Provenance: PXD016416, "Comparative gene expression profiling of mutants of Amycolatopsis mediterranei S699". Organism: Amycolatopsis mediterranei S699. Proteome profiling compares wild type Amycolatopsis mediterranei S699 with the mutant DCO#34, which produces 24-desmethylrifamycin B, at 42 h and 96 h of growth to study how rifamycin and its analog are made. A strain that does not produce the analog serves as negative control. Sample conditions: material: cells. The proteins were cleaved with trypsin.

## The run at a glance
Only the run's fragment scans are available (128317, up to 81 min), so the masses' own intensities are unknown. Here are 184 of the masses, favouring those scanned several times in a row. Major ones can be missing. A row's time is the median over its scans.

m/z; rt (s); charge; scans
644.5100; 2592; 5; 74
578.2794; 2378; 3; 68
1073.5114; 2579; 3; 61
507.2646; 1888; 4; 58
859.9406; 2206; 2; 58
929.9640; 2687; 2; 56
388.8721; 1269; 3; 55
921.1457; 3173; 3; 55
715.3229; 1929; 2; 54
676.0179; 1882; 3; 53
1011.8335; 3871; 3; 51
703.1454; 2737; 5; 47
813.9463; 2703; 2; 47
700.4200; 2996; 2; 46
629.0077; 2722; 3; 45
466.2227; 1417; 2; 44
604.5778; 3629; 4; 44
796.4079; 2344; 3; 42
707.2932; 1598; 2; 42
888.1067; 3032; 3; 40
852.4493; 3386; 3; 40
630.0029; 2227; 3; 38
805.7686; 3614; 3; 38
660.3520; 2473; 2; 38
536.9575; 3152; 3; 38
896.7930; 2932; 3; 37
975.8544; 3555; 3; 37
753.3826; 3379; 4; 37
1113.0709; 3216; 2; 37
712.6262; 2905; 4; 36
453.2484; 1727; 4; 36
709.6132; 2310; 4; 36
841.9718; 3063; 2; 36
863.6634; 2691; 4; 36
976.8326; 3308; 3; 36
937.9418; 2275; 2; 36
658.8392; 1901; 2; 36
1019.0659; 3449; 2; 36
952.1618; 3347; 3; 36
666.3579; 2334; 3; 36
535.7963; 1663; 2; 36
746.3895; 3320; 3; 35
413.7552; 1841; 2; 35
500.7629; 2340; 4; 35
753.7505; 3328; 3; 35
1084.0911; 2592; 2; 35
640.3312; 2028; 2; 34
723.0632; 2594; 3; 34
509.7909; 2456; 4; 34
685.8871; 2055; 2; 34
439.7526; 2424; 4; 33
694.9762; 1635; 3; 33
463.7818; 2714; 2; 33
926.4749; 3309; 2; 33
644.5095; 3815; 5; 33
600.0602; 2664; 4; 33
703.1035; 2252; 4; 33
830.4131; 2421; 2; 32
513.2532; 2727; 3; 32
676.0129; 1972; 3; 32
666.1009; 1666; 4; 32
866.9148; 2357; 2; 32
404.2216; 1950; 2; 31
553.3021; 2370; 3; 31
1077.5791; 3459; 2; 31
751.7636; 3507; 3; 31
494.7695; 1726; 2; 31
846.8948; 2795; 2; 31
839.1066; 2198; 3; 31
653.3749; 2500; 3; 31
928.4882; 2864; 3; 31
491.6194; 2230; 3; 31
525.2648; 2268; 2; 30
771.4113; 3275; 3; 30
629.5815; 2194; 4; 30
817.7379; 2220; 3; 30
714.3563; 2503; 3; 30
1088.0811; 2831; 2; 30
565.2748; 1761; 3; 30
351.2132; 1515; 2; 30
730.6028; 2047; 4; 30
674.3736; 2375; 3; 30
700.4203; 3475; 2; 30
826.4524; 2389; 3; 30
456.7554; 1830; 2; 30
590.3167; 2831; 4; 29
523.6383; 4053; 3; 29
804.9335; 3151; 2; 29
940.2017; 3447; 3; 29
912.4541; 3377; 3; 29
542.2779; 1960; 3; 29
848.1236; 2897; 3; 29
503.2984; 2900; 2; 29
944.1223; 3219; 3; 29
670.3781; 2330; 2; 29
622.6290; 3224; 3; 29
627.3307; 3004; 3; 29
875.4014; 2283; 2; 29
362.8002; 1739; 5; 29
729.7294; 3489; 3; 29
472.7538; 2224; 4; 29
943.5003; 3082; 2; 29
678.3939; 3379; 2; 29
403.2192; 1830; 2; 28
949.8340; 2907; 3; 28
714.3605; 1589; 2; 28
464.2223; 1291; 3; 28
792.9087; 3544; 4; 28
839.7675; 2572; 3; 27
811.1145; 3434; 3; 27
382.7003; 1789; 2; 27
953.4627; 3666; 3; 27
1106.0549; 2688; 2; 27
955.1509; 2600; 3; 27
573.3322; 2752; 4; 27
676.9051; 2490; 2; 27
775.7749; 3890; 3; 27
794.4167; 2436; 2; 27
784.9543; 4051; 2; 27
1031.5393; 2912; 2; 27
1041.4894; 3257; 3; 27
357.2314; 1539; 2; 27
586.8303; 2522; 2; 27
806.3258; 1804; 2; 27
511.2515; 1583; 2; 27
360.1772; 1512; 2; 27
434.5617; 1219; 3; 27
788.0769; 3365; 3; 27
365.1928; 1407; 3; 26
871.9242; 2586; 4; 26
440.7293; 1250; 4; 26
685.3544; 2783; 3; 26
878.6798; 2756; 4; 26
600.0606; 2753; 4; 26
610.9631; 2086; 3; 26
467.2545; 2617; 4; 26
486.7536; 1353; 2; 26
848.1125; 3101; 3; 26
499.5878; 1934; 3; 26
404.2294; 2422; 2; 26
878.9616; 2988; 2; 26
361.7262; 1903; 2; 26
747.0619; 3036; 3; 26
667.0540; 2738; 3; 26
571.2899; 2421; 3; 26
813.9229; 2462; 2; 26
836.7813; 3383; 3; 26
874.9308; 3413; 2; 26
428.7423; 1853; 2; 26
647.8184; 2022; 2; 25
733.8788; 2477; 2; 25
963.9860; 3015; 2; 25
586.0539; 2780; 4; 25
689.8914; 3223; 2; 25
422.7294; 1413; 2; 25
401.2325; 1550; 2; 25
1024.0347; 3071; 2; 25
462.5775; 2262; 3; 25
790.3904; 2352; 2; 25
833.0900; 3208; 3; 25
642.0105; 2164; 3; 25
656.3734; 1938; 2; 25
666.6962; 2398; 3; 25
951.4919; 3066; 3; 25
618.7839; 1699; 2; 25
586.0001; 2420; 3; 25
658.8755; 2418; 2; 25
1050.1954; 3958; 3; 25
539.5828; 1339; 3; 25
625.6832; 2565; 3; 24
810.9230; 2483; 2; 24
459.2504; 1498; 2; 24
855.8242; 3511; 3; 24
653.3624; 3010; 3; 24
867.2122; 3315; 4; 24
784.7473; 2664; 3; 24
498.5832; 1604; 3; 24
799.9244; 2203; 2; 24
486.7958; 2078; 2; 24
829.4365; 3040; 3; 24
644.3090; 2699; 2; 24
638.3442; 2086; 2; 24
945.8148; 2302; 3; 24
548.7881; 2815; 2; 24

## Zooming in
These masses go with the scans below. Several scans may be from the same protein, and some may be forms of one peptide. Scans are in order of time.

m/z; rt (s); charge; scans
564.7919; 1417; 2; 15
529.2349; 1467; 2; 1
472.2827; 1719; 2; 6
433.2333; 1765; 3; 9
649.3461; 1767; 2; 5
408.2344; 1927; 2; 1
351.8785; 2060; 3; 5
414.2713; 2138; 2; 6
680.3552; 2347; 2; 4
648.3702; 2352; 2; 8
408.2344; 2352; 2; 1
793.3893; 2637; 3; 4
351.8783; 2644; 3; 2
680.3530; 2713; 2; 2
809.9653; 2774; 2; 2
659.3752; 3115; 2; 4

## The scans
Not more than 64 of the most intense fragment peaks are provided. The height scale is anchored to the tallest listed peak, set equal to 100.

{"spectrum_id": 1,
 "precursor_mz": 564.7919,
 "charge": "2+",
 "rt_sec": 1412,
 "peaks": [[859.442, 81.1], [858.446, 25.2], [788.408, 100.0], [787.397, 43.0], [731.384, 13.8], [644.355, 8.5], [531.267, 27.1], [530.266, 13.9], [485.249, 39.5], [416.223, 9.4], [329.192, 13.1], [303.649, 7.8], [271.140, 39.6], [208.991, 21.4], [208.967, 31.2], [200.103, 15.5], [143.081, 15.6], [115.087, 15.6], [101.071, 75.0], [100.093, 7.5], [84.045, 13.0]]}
Proposed peptide: AAQAGSLNSPGR 99%
Peak labels:
y3: 329.19
y4: 416.22
y5: 530.27
y8: 787.40
y9: 858.45
b2: 143.08
b3: 271.14
a2: 115.09
immonium Q-NH3: 84.05
immonium Q: 101.07

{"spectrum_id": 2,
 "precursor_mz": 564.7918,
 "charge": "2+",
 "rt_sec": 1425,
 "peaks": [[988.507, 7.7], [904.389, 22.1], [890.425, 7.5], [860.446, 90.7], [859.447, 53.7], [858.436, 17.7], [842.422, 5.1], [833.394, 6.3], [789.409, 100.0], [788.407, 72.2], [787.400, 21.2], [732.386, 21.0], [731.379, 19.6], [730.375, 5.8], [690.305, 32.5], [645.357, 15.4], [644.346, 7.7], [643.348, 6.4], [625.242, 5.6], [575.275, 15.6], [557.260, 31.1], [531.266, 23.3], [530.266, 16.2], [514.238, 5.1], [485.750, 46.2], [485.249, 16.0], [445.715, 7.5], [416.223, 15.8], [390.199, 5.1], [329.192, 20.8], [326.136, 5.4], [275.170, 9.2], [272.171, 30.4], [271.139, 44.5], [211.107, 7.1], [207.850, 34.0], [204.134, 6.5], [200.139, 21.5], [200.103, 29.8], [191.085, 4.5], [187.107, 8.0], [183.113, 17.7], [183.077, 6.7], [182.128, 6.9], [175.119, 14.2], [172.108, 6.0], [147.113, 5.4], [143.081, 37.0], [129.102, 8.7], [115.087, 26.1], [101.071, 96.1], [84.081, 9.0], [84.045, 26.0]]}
The same precursor as scan 1 and at about the same time. Shared peaks include that scan's b2, b3, y3, y4, y5, y8 and y9.
Proposed peptide: AAQAGSLNSPGR 99%
Peak labels:
y1: 175.12
y3: 329.19
y4: 416.22
y5: 530.27
y6: 643.35
y7: 730.38
y8: 787.40
y9: 858.44
b2: 143.08
b3: 271.14
a2: 115.09
immonium Q-NH3: 84.05
immonium Q: 101.07

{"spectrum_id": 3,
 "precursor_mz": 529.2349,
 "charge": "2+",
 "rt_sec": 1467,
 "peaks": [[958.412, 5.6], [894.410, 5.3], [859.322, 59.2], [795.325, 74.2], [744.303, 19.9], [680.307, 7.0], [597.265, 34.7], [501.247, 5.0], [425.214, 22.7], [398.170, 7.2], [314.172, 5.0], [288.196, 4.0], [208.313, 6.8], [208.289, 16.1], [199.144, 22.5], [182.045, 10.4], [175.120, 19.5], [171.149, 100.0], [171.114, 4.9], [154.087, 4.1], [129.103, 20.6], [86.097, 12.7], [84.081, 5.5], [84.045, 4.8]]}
Proposed peptide: VVDM(+15.99)GDYSR 99%
Peak labels:
y1: 175.12
y3: 425.21
y5: 597.27
y6: 744.30
y7: 859.32
y8: 958.41
b2: 199.14
b3: 314.17
y7-CH4SO: 795.33
a2: 171.15

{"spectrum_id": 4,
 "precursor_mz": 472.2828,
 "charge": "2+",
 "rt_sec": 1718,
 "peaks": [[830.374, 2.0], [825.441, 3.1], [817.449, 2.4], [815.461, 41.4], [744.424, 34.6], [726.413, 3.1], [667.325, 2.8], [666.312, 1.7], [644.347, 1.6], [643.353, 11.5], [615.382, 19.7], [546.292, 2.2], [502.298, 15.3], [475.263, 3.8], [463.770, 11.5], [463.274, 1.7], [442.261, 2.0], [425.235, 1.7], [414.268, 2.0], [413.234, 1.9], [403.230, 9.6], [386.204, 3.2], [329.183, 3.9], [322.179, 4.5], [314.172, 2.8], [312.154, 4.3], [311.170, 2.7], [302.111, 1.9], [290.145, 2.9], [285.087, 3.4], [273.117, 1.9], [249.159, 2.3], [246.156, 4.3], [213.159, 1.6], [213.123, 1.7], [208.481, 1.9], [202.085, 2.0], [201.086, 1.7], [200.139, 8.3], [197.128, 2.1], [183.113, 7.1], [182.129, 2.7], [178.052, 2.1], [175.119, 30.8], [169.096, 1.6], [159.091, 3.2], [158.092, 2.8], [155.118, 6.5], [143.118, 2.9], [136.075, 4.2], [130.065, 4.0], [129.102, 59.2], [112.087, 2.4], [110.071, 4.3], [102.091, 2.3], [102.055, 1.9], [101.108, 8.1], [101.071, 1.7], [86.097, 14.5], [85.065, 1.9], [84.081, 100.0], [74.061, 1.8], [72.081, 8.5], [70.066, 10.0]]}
Proposed peptide: KAELVLDR 99%
Peak labels:
y1: 175.12
y2: 290.15
y3: 403.23
y4: 502.30
y5: 615.38
y6: 744.42
y7: 815.46
b2: 200.14
b3: 329.18
b4: 442.26
y1-NH3: 158.09
y2-NH3: 273.12
y3-NH3: 386.20
y6-H2O: 726.41
b2-H2O: 182.13
b2-NH3: 183.11
b3-H2O: 311.17
b3-NH3: 312.15
b4-NH3: 425.24
b4-NH3++: 213.12
a1: 101.11
a4: 414.27
precursor-H2O++: 463.27
precursor-NH3++: 463.77
int. AE: 201.09
int. LV: 213.16
int. AEL: 314.17
immonium V: 72.08
immonium K-NH3: 84.08
immonium L/I: 86.10
immonium E: 102.06
immonium R-NH3: 112.09

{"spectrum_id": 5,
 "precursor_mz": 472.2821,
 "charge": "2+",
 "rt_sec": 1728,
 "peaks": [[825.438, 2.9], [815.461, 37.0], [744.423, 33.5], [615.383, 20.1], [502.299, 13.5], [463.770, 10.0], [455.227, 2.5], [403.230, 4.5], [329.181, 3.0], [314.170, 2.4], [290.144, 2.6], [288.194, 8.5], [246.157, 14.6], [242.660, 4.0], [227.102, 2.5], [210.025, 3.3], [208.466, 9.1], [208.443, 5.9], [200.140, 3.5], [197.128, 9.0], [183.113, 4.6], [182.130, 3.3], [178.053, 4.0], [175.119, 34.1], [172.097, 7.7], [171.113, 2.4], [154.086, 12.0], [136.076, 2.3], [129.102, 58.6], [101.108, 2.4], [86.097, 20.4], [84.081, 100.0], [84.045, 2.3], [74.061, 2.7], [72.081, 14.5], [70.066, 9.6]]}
The same precursor as scan 4 and at about the same time. Recurring here: that scan's b3, y1, y2, y3, y4, y5, y6 and y7.
Proposed peptide: KAELVLDR 99%
Peak labels:
y1: 175.12
y2: 290.14
y3: 403.23
y4: 502.30
y5: 615.38
y6: 744.42
y7: 815.46
b2: 200.14
b3: 329.18
b2-H2O: 182.13
b2-NH3: 183.11
a1: 101.11
precursor-NH3++: 463.77
int. AEL: 314.17
immonium V: 72.08
immonium E-H2O: 84.05
immonium K-NH3: 84.08
immonium L/I: 86.10

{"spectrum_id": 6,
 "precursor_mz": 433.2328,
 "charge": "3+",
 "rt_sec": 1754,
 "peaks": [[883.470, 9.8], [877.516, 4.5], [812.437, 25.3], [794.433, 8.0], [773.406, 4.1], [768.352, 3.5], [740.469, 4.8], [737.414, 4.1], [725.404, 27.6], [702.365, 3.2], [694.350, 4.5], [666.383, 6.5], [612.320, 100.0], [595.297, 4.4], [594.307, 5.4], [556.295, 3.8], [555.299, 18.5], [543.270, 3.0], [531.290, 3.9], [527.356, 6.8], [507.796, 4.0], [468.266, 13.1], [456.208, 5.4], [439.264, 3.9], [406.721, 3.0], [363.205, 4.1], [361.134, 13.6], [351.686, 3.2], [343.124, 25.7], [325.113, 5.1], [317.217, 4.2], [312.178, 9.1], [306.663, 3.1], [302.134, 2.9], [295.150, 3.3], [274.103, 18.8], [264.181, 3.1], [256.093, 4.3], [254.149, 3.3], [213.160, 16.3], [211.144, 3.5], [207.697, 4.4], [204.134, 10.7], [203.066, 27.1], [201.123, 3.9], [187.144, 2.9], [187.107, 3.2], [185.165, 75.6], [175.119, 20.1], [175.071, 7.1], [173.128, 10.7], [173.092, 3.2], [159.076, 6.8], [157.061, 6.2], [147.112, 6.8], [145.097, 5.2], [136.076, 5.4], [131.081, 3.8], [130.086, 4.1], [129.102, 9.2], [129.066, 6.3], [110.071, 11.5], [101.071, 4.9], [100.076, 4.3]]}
Proposed peptide: LVSDASIGSGVHR 99%
Peak labels:
y1: 175.12
y2: 312.18
y4: 468.27
y5: 555.30
y6: 612.32
y6++: 306.66
y7: 725.40
y7++: 363.21
y8: 812.44
y8++: 406.72
y9: 883.47
y11++: 543.27
b2: 213.16
y2-NH3: 295.15
y6-H2O: 594.31
y6-NH3: 595.30
a2: 185.17
int. AS-CO: 131.08
int. AS: 159.08
int. SI-CO: 173.13
int. SD-CO: 175.07
int. VS: 187.11
int. SI: 201.12
int. SD: 203.07
int. SDA-H2O: 256.09
int. SDA: 274.10
int. VSD: 302.13
int. SDAS: 361.13
immonium H: 110.07
Looks chimeric with: ATLHHAAAPLIGK, 3+, precursor 433.92. Ions: y1 147.11, b2 173.09, y2 204.13, y3 317.22, y5 527.36, b7 702.37, y8 740.47, b8 773.41

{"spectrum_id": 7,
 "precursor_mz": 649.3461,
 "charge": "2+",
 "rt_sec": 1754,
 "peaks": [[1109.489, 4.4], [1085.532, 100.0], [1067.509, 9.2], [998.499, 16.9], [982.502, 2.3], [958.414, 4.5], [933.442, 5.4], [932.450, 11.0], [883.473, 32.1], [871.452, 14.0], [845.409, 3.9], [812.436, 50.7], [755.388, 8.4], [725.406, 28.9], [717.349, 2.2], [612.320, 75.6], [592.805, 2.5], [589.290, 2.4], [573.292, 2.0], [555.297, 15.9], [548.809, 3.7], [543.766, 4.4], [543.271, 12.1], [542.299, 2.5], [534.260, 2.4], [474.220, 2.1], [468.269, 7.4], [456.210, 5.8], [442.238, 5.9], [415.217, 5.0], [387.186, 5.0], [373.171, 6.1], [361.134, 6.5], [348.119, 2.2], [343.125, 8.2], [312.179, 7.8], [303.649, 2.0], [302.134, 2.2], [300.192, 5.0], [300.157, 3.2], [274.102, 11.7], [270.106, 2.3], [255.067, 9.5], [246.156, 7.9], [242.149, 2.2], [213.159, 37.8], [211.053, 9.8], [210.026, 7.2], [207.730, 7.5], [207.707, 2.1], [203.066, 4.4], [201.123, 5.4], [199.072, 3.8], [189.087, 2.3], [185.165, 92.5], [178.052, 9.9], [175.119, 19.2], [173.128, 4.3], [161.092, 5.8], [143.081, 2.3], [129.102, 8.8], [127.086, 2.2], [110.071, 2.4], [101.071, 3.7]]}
The same neutral mass as scan 6, in a different charge state and at about the same time. The peaks in common include scan 6's y2, y4, y5, y6, y7, y8, y9 and y11++.
Proposed peptide: LVSDASIGSGVHR 99%
Peak labels:
y1: 175.12
y2: 312.18
y4: 468.27
y5: 555.30
y6: 612.32
y7: 725.41
y8: 812.44
y9: 883.47
y9++: 442.24
y10: 998.50
y11: 1085.53
y11++: 543.27
y12++: 592.81
b2: 213.16
b3: 300.19
b4: 415.22
b6: 573.29
y11-H2O++: 534.26
a2: 185.17
int. SI-CO: 173.13
int. SI: 201.12
int. SD: 203.07
int. SDA: 274.10
int. VSD: 302.13
int. SDAS: 361.13
int. VSDA: 373.17
int. DASI: 387.19
immonium H: 110.07

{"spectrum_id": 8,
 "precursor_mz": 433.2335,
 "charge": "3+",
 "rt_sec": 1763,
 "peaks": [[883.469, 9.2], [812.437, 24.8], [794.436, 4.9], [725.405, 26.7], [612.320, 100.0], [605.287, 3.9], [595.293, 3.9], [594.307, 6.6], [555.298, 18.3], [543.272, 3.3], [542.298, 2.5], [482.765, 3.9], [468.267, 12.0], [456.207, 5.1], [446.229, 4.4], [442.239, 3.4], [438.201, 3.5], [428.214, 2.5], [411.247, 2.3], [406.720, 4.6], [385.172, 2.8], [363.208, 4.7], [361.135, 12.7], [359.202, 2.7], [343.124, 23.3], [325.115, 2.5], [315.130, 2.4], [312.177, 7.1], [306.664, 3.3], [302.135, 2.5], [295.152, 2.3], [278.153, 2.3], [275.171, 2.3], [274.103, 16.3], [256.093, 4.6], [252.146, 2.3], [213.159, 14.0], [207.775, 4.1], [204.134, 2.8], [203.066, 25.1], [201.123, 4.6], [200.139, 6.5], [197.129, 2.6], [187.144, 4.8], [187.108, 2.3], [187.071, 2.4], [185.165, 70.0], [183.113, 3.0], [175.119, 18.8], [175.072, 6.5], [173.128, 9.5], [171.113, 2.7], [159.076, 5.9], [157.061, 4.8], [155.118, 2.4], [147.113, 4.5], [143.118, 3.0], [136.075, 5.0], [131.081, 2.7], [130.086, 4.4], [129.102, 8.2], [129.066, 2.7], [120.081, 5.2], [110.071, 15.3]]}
The same neutral mass as scan 7, in a different charge state and at about the same time. The peaks in common include that scan's y4, y5, y6, y7, y8, y9, y9++ and y11++.
Proposed peptide: LVSDASIGSGVHR 99%
Peak labels:
y1: 175.12
y2: 312.18
y3: 411.25
y4: 468.27
y5: 555.30
y5++: 278.15
y6: 612.32
y6++: 306.66
y7: 725.41
y7++: 363.21
y8: 812.44
y8++: 406.72
y9: 883.47
y9++: 442.24
y11++: 543.27
b2: 213.16
y2-NH3: 295.15
y6-H2O: 594.31
y6-NH3: 595.29
a2: 185.17
int. AS-CO: 131.08
int. IG-CO: 143.12
int. AS: 159.08
int. IG: 171.11
int. SI-CO: 173.13
int. SD-CO: 175.07
int. SI-H2O: 183.11
int. DA: 187.07
int. VS: 187.11
int. SI: 201.12
int. SD: 203.07
int. SDA-H2O: 256.09
int. SDA: 274.10
int. VSD: 302.14
int. SDAS: 361.14
immonium H: 110.07

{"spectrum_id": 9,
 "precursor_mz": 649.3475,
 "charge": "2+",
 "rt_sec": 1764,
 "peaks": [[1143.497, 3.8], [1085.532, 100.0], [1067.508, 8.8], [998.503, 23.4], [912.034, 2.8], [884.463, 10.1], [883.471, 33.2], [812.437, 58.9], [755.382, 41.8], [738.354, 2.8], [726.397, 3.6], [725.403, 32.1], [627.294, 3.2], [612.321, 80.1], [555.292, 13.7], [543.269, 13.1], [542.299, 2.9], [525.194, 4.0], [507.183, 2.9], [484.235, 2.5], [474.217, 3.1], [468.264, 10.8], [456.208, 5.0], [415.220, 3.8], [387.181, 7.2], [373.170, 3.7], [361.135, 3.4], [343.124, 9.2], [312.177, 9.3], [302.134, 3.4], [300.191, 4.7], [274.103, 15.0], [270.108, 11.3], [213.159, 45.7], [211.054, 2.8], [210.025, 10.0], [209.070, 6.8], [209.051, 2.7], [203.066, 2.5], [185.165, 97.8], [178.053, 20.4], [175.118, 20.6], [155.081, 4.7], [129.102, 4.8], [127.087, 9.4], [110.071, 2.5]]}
The same neutral mass as scan 8, at another charge and at about the same time. Shared peaks include that scan's y1, y2, y4, y6, y7, y8, y9 and y11++.
Proposed peptide: LVSDASIGSGVHR 99%
Peak labels:
y1: 175.12
y2: 312.18
y4: 468.26
y6: 612.32
y7: 725.40
y8: 812.44
y9: 883.47
y10: 998.50
y11: 1085.53
y11++: 543.27
b2: 213.16
b3: 300.19
b4: 415.22
a2: 185.17
int. SD: 203.07
int. SDA: 274.10
int. VSD: 302.13
int. SDAS: 361.14
int. VSDA: 373.17
immonium H: 110.07

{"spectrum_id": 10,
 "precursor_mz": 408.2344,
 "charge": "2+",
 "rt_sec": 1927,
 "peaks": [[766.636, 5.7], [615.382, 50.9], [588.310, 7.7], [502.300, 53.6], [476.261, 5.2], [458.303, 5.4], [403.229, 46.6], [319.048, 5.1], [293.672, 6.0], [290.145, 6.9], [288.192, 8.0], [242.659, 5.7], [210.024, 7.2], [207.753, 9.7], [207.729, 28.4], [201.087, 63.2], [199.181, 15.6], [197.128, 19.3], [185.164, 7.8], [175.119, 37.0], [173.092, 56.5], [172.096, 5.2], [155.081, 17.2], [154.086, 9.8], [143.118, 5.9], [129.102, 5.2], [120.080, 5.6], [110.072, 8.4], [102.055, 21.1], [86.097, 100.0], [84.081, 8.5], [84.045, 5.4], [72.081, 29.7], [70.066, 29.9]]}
Against scan 5, this peptide measures about 128.10 Da lighter. The peaks in common include that scan's y1, y2, y3, y4 and y5. Shifted by that mass: scan 5's b3 to 201.09 (b2 here).
Proposed peptide: AELVLDR 98%
Peak labels:
y1: 175.12
y2: 290.15
y3: 403.23
y4: 502.30
y5: 615.38
b2: 201.09
a2: 173.09
immonium V: 72.08
immonium E-H2O: 84.05
immonium L/I: 86.10
immonium E: 102.06

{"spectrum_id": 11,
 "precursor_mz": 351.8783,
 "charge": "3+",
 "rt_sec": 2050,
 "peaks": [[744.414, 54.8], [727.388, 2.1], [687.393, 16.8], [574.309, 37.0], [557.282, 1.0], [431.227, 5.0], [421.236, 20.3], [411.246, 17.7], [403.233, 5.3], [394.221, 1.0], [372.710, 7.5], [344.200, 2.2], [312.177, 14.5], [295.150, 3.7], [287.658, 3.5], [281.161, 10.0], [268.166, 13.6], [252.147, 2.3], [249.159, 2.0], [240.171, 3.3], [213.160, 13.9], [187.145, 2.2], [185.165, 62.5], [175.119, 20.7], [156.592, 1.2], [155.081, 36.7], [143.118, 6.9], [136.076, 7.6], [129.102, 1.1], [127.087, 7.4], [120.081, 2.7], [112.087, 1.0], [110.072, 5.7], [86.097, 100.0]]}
Proposed peptide: IVPGLYVHR 99%
Peak labels:
y1: 175.12
y2: 312.18
y2++: 156.59
y3: 411.25
y4: 574.31
y4++: 287.66
y5: 687.39
y5++: 344.20
y6: 744.41
y6++: 372.71
y7++: 421.24
y7+++: 281.16
b2: 213.16
y2-NH3: 295.15
y3-NH3: 394.22
y4-NH3: 557.28
y6-NH3: 727.39
a2: 185.17
int. PG-CO: 127.09
int. PG: 155.08
int. PGL: 268.17
int. PGLY: 431.23
immonium L/I: 86.10
immonium H: 110.07
immonium R-NH3: 112.09
immonium Y: 136.08

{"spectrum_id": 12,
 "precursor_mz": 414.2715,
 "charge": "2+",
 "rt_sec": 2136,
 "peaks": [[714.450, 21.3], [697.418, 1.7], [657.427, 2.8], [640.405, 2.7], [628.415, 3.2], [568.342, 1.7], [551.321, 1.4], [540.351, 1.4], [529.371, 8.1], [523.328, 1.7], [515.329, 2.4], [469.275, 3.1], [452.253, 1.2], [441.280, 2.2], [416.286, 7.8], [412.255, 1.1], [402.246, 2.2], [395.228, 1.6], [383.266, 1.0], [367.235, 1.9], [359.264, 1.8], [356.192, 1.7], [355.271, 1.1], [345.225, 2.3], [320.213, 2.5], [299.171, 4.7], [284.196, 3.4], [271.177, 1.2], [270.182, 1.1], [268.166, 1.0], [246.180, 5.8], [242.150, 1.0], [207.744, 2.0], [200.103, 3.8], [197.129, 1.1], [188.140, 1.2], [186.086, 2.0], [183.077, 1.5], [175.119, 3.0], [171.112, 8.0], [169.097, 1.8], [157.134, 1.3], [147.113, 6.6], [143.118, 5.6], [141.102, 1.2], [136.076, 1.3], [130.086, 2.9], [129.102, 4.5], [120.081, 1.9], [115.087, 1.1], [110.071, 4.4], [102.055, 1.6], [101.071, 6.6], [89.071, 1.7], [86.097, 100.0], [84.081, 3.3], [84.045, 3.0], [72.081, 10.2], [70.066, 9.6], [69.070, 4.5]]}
Proposed peptide: IGQLGLVK 99%
Peak labels:
y1: 147.11
y2: 246.18
y3: 359.26
y4: 416.29
y5: 529.37
y6: 657.43
y7: 714.45
b2: 171.11
b3: 299.17
b4: 412.26
b5: 469.28
y1-H2O: 129.10
y1-NH3: 130.09
y6-NH3: 640.41
y7-NH3: 697.42
b4-NH3: 395.23
b5-NH3: 452.25
a2: 143.12
a3: 271.18
a5: 441.28
int. GQ: 186.09
int. QL: 242.15
int. GLV: 270.18
int. LGL: 284.20
int. GQLG: 356.19
int. LGLV: 383.27
immonium V: 72.08
immonium Q-NH3: 84.05
immonium K-NH3: 84.08
immonium L/I: 86.10
immonium Q: 101.07

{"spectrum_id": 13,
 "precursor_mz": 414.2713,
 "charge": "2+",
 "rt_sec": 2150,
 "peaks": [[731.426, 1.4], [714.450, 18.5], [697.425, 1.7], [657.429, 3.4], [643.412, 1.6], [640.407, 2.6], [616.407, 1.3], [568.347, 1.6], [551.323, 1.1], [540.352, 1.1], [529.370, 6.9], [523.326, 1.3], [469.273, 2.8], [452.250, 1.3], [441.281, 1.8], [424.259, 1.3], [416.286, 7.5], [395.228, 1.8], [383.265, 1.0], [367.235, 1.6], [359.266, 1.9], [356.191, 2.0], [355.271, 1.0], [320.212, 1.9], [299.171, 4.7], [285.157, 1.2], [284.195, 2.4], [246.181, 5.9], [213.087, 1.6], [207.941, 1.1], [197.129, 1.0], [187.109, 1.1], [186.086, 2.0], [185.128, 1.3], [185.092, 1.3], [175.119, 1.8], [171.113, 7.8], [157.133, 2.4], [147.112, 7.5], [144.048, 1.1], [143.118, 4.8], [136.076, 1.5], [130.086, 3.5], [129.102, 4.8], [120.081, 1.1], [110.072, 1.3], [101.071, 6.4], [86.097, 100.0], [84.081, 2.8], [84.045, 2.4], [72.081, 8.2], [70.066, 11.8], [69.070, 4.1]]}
The same precursor as scan 12 and at about the same time. Recurring here: that scan's b5, y1, y2, y3, y4, y5, y6 and y7.
Proposed peptide: IGQLGLVK 99%
Peak labels:
y1: 147.11
y2: 246.18
y3: 359.27
y4: 416.29
y5: 529.37
y6: 657.43
y7: 714.45
b2: 171.11
b3: 299.17
b5: 469.27
y1-H2O: 129.10
y1-NH3: 130.09
y6-NH3: 640.41
y7-NH3: 697.43
b4-NH3: 395.23
b5-NH3: 452.25
a2: 143.12
a5: 441.28
int. GQ: 186.09
int. LGL: 284.20
int. GQLG: 356.19
int. LGLV: 383.27
immonium V: 72.08
immonium Q-NH3: 84.05
immonium K-NH3: 84.08
immonium L/I: 86.10
immonium Q: 101.07

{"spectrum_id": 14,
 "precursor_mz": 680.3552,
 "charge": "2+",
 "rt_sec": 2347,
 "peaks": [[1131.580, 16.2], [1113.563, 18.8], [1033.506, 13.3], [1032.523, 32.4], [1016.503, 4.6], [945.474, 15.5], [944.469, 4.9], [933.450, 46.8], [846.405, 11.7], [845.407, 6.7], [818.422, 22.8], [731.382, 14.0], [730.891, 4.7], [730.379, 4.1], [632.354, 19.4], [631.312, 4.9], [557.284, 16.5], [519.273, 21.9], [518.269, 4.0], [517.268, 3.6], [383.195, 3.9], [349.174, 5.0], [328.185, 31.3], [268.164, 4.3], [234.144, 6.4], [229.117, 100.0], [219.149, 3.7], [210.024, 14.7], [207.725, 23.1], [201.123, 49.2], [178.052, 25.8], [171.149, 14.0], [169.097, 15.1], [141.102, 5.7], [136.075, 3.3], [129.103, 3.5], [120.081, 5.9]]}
Proposed peptide: VEVVDGEIGLDSK 99%
Peak labels:
y2: 234.14
y3: 349.17
y5: 519.27
y6: 632.35
y8: 818.42
y9: 933.45
y10: 1032.52
y11: 1131.58
b2: 229.12
b3: 328.19
y1-H2O: 129.10
y11-H2O: 1113.56
y11-H2O++: 557.28
a2: 201.12
Looks chimeric with: VFPAVDVNPSGTR, 2+, precursor 679.86. Ions: y5 517.27, y6 631.31, y7 730.38, y8 845.41, y9 944.47

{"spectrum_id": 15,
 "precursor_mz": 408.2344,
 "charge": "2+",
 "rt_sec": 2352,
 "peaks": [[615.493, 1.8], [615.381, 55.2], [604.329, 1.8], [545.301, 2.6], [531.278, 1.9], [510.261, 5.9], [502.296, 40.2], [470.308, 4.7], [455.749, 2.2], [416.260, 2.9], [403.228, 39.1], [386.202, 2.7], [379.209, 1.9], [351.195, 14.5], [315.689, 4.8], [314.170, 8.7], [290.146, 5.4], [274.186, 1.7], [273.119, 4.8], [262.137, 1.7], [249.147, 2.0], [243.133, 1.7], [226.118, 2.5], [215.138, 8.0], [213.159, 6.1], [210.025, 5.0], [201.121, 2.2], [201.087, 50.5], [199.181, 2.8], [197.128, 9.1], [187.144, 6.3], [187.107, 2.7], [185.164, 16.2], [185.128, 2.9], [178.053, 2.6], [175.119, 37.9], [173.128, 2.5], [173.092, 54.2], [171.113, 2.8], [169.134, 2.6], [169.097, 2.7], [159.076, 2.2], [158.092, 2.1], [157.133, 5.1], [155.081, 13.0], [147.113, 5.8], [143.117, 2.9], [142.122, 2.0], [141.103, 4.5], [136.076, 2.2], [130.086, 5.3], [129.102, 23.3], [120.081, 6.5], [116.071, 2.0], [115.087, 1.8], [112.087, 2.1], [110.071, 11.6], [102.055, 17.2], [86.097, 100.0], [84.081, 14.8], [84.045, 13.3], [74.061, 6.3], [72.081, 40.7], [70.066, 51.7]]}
Same precursor as scan 10, but 7 min later. Shared peaks include that scan's b2, y1, y2, y3, y4 and y5.
Proposed peptide: AELVLDR 95%
Peak labels:
y1: 175.12
y2: 290.15
y3: 403.23
y4: 502.30
y5: 615.38
b2: 201.09
b3: 314.17
y1-NH3: 158.09
y2-NH3: 273.12
y3-NH3: 386.20
a2: 173.09
int. LV-CO: 185.16
int. LV: 213.16
int. EL-CO: 215.14
int. EL: 243.13
immonium V: 72.08
immonium E-H2O: 84.05
immonium L/I: 86.10
immonium E: 102.06
immonium R-NH3: 112.09

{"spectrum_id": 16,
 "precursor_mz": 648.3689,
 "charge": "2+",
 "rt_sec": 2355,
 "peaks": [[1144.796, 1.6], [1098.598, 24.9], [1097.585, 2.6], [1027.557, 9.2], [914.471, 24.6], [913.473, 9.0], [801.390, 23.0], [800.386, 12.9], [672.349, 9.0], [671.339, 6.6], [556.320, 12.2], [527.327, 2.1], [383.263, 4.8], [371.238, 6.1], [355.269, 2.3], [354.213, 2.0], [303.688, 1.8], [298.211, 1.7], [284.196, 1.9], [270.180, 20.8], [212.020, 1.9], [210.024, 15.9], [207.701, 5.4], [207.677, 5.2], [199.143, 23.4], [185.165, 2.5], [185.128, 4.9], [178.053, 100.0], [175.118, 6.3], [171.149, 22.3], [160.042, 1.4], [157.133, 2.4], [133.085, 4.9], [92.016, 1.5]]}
Proposed peptide: VVALLEDGQPVR 99%
Peak labels:
y1: 175.12
y3: 371.24
y5: 556.32
y6: 671.34
y7: 800.39
y8: 913.47
y10: 1097.59
b2: 199.14
b3: 270.18
b4: 383.26
y3-NH3: 354.21
a2: 171.15
a4: 355.27
int. VAL: 284.20
int. ALL: 298.21

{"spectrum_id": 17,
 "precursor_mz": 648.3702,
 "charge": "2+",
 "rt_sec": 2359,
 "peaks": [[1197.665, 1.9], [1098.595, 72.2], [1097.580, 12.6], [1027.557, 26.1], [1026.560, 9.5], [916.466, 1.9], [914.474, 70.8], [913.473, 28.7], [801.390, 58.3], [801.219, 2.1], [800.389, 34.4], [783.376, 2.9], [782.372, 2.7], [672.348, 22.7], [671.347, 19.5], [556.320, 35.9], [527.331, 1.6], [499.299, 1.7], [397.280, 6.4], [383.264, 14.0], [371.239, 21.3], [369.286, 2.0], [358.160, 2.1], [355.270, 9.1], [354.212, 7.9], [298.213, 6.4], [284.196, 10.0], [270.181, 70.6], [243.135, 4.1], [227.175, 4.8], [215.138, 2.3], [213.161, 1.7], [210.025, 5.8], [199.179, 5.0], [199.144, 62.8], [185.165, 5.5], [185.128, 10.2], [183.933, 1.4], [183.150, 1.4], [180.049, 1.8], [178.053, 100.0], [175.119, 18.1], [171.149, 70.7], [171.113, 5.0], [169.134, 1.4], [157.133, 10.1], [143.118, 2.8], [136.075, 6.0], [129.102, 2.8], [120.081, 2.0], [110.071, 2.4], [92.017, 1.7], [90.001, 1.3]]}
Same precursor as scan 16 and at about the same time. Shared peaks include that scan's b3, b4, y1, y3, y5, y6, y7 and y8.
Proposed peptide: VVALLEDGQPVR 99%
Peak labels:
y1: 175.12
y3: 371.24
y4: 499.30
y5: 556.32
y6: 671.35
y7: 800.39
y8: 913.47
y9: 1026.56
b2: 199.14
b3: 270.18
b4: 383.26
y3-NH3: 354.21
y7-H2O: 782.37
a2: 171.15
a4: 355.27
int. VA-CO: 143.12
int. AL-CO: 157.13
int. VA: 171.11
int. AL: 185.13
int. LL-CO: 199.18
int. LE-CO: 215.14
int. LL: 227.18
int. LE: 243.14
int. VAL: 284.20
int. ALL: 298.21
int. LED: 358.16
int. VALL: 397.28

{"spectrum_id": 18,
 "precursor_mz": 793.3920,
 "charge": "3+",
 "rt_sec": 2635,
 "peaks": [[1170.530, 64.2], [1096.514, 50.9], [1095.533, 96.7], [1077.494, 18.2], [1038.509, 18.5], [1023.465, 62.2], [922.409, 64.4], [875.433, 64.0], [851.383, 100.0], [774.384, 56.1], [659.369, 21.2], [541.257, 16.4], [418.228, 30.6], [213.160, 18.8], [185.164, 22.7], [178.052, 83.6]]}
Proposed peptide: VLEQHGETEFLGYTDLQAEAK 90%
Peak labels:
y4: 418.23
y6: 659.37
y7: 774.38
y8: 875.43
y9: 1038.51
y10: 1095.53
b2: 213.16
b9: 1023.47
b10: 1170.53
y10-H2O: 1077.49
b15-H2O++: 851.38
a2: 185.16

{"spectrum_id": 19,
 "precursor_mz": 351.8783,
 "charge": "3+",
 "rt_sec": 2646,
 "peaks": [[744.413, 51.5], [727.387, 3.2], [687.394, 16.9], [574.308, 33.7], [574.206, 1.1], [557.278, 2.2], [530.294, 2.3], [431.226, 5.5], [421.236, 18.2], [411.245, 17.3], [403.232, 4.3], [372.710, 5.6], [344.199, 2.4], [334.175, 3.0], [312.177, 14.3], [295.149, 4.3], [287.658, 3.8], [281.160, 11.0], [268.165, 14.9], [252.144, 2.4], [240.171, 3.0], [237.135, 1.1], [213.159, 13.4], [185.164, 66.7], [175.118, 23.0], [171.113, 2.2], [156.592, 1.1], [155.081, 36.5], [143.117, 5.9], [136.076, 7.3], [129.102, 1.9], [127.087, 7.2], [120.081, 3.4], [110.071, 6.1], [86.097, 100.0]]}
The same precursor as scan 11, but 10 min later. The peaks in common include scan 11's y4, y4++, y5, y5++, y6, y6++, y7++ and y7+++.
Proposed peptide: IVPGLYVHR 99%
Peak labels:
y1: 175.12
y2: 312.18
y2++: 156.59
y3: 411.25
y4: 574.31
y4++: 287.66
y5: 687.39
y5++: 344.20
y6: 744.41
y6++: 372.71
y7++: 421.24
y7+++: 281.16
b2: 213.16
y2-NH3: 295.15
y4-NH3: 557.28
y6-NH3: 727.39
a2: 185.16
int. PG-CO: 127.09
int. GL-CO: 143.12
int. PG: 155.08
int. GL: 171.11
int. VH: 237.14
int. PGL: 268.17
int. GLY: 334.18
int. PGLY: 431.23
int. PGLYV: 530.29
immonium L/I: 86.10
immonium H: 110.07
immonium Y: 136.08

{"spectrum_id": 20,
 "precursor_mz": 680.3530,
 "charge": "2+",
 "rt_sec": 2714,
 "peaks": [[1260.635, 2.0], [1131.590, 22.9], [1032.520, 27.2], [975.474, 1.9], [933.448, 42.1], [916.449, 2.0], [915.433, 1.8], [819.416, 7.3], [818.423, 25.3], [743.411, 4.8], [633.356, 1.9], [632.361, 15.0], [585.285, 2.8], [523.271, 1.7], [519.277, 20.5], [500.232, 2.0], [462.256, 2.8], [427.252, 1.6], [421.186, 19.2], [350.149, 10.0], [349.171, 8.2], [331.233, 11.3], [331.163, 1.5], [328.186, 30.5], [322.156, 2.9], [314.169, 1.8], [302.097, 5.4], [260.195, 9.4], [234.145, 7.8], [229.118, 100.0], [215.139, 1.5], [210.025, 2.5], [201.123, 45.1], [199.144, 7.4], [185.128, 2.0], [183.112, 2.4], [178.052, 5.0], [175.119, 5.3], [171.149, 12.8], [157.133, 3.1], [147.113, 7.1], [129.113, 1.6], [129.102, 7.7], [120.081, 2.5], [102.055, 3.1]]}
The same precursor as scan 14, but 6 min later. Shared peaks include scan 14's y2, y3, y5, y6, y8, y9, y10 and y11.
Proposed peptide: VEVVDGEIGLDSK 99%
Peak labels:
y1: 147.11
y2: 234.15
y3: 349.17
y4: 462.26
y5: 519.28
y6: 632.36
y8: 818.42
y9: 933.45
y10: 1032.52
y11: 1131.59
y12: 1260.64
b2: 229.12
b3: 328.19
b4: 427.25
y1-H2O: 129.10
y3-H2O: 331.16
y9-H2O: 915.43
a2: 201.12
int. VV-CO: 171.15
int. VV: 199.14
int. DGE: 302.10
int. VVD: 314.17
immonium E: 102.06

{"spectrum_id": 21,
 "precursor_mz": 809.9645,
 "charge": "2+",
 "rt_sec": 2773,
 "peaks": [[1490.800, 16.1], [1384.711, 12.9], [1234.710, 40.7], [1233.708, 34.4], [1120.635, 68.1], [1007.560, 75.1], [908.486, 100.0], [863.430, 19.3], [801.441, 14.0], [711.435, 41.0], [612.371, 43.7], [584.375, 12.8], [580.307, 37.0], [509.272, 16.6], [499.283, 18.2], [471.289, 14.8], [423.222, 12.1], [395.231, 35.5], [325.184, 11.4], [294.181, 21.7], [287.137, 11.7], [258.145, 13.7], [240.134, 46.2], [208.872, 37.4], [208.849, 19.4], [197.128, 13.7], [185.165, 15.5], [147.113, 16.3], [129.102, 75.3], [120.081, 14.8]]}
Proposed peptide: KEQLLVSQLANTFK 99%
Peak labels:
y1: 147.11
y2: 294.18
y3: 395.23
y4: 509.27
y5: 580.31
y8: 908.49
y9: 1007.56
y10: 1120.64
y11: 1233.71
y13: 1490.80
b2: 258.15
b4: 499.28
b5: 612.37
b6: 711.44
y1-H2O: 129.10
b2-H2O: 240.13
a4: 471.29
a5: 584.38
precursor-NH3++: 801.44
int. ANT: 287.14
immonium F: 120.08
y11 13C: 1234.71

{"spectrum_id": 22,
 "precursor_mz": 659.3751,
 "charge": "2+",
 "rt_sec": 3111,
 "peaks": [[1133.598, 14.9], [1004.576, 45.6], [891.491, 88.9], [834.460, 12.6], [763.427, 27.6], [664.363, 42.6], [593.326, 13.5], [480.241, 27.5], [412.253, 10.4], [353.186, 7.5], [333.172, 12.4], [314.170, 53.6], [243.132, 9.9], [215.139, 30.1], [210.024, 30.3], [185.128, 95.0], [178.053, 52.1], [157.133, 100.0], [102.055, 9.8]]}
Proposed peptide: ALELGAVALFGEK 99%
Peak labels:
y3: 333.17
y4: 480.24
y5: 593.33
y6: 664.36
y7: 763.43
y8: 834.46
y9: 891.49
y10: 1004.58
y11: 1133.60
b2: 185.13
b3: 314.17
a2: 157.13
int. LE-CO: 215.14
int. LE: 243.13
immonium E: 102.06

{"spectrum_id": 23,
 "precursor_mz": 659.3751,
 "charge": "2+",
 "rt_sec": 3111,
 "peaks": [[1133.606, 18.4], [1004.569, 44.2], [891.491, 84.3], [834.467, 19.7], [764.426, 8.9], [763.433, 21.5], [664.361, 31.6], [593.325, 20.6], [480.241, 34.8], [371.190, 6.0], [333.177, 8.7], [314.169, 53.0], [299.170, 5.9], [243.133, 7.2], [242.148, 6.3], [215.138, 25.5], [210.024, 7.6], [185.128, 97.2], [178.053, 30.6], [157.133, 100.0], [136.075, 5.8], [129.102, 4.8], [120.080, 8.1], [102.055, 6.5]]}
The same precursor as scan 22 and at about the same time. Shared peaks include scan 22's y4, y5, y6, y7, y8, y9, y10 and y11.
Proposed peptide: ALELGAVALFGEK 99%
Peak labels:
y3: 333.18
y4: 480.24
y5: 593.33
y6: 664.36
y7: 763.43
y8: 834.47
y9: 891.49
y10: 1004.57
y11: 1133.61
b2: 185.13
b3: 314.17
y1-H2O: 129.10
a2: 157.13
int. LE-CO: 215.14
int. LGA: 242.15
int. LE: 243.13
int. GAVA: 299.17
int. ELGA: 371.19
immonium E: 102.06
immonium F: 120.08

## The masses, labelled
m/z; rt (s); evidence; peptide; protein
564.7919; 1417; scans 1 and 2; AAQAGSLNSPGR; alaS
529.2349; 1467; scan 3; VVDM(+15.99)GDYSR; alaS
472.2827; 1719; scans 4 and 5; KAELVLDR; alaS
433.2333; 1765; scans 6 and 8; LVSDASIGSGVHR; alaS
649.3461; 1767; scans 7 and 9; LVSDASIGSGVHR; alaS
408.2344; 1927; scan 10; AELVLDR; alaS
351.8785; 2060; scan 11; IVPGLYVHR; alaS
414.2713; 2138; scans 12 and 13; IGQLGLVK; alaS
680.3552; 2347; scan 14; VEVVDGEIGLDSK; alaS
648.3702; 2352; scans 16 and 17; VVALLEDGQPVR; alaS
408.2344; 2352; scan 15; AELVLDR; alaS
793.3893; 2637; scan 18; VLEQHGETEFLGYTDLQAEAK; alaS
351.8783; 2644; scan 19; IVPGLYVHR; alaS
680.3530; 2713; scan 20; VEVVDGEIGLDSK; alaS
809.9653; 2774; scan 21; KEQLLVSQLANTFK; alaS
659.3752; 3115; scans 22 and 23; ALELGAVALFGEK; alaS

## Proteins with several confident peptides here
- Scans 1, 2, 3, 4, 5, 6, 7, 8, 9, 10, 11, 12, 13, 14, 15, 16, 17, 18, 19, 20, 21, 22 and 23: 12 peptides of Alanine--tRNA ligase (alaS, A0A9R0NV71). These scans cover residues 456-488, 495-502, 534-555, 590-601, 644-656, 663-671, 682-702 and 717-730 of its 886 residues.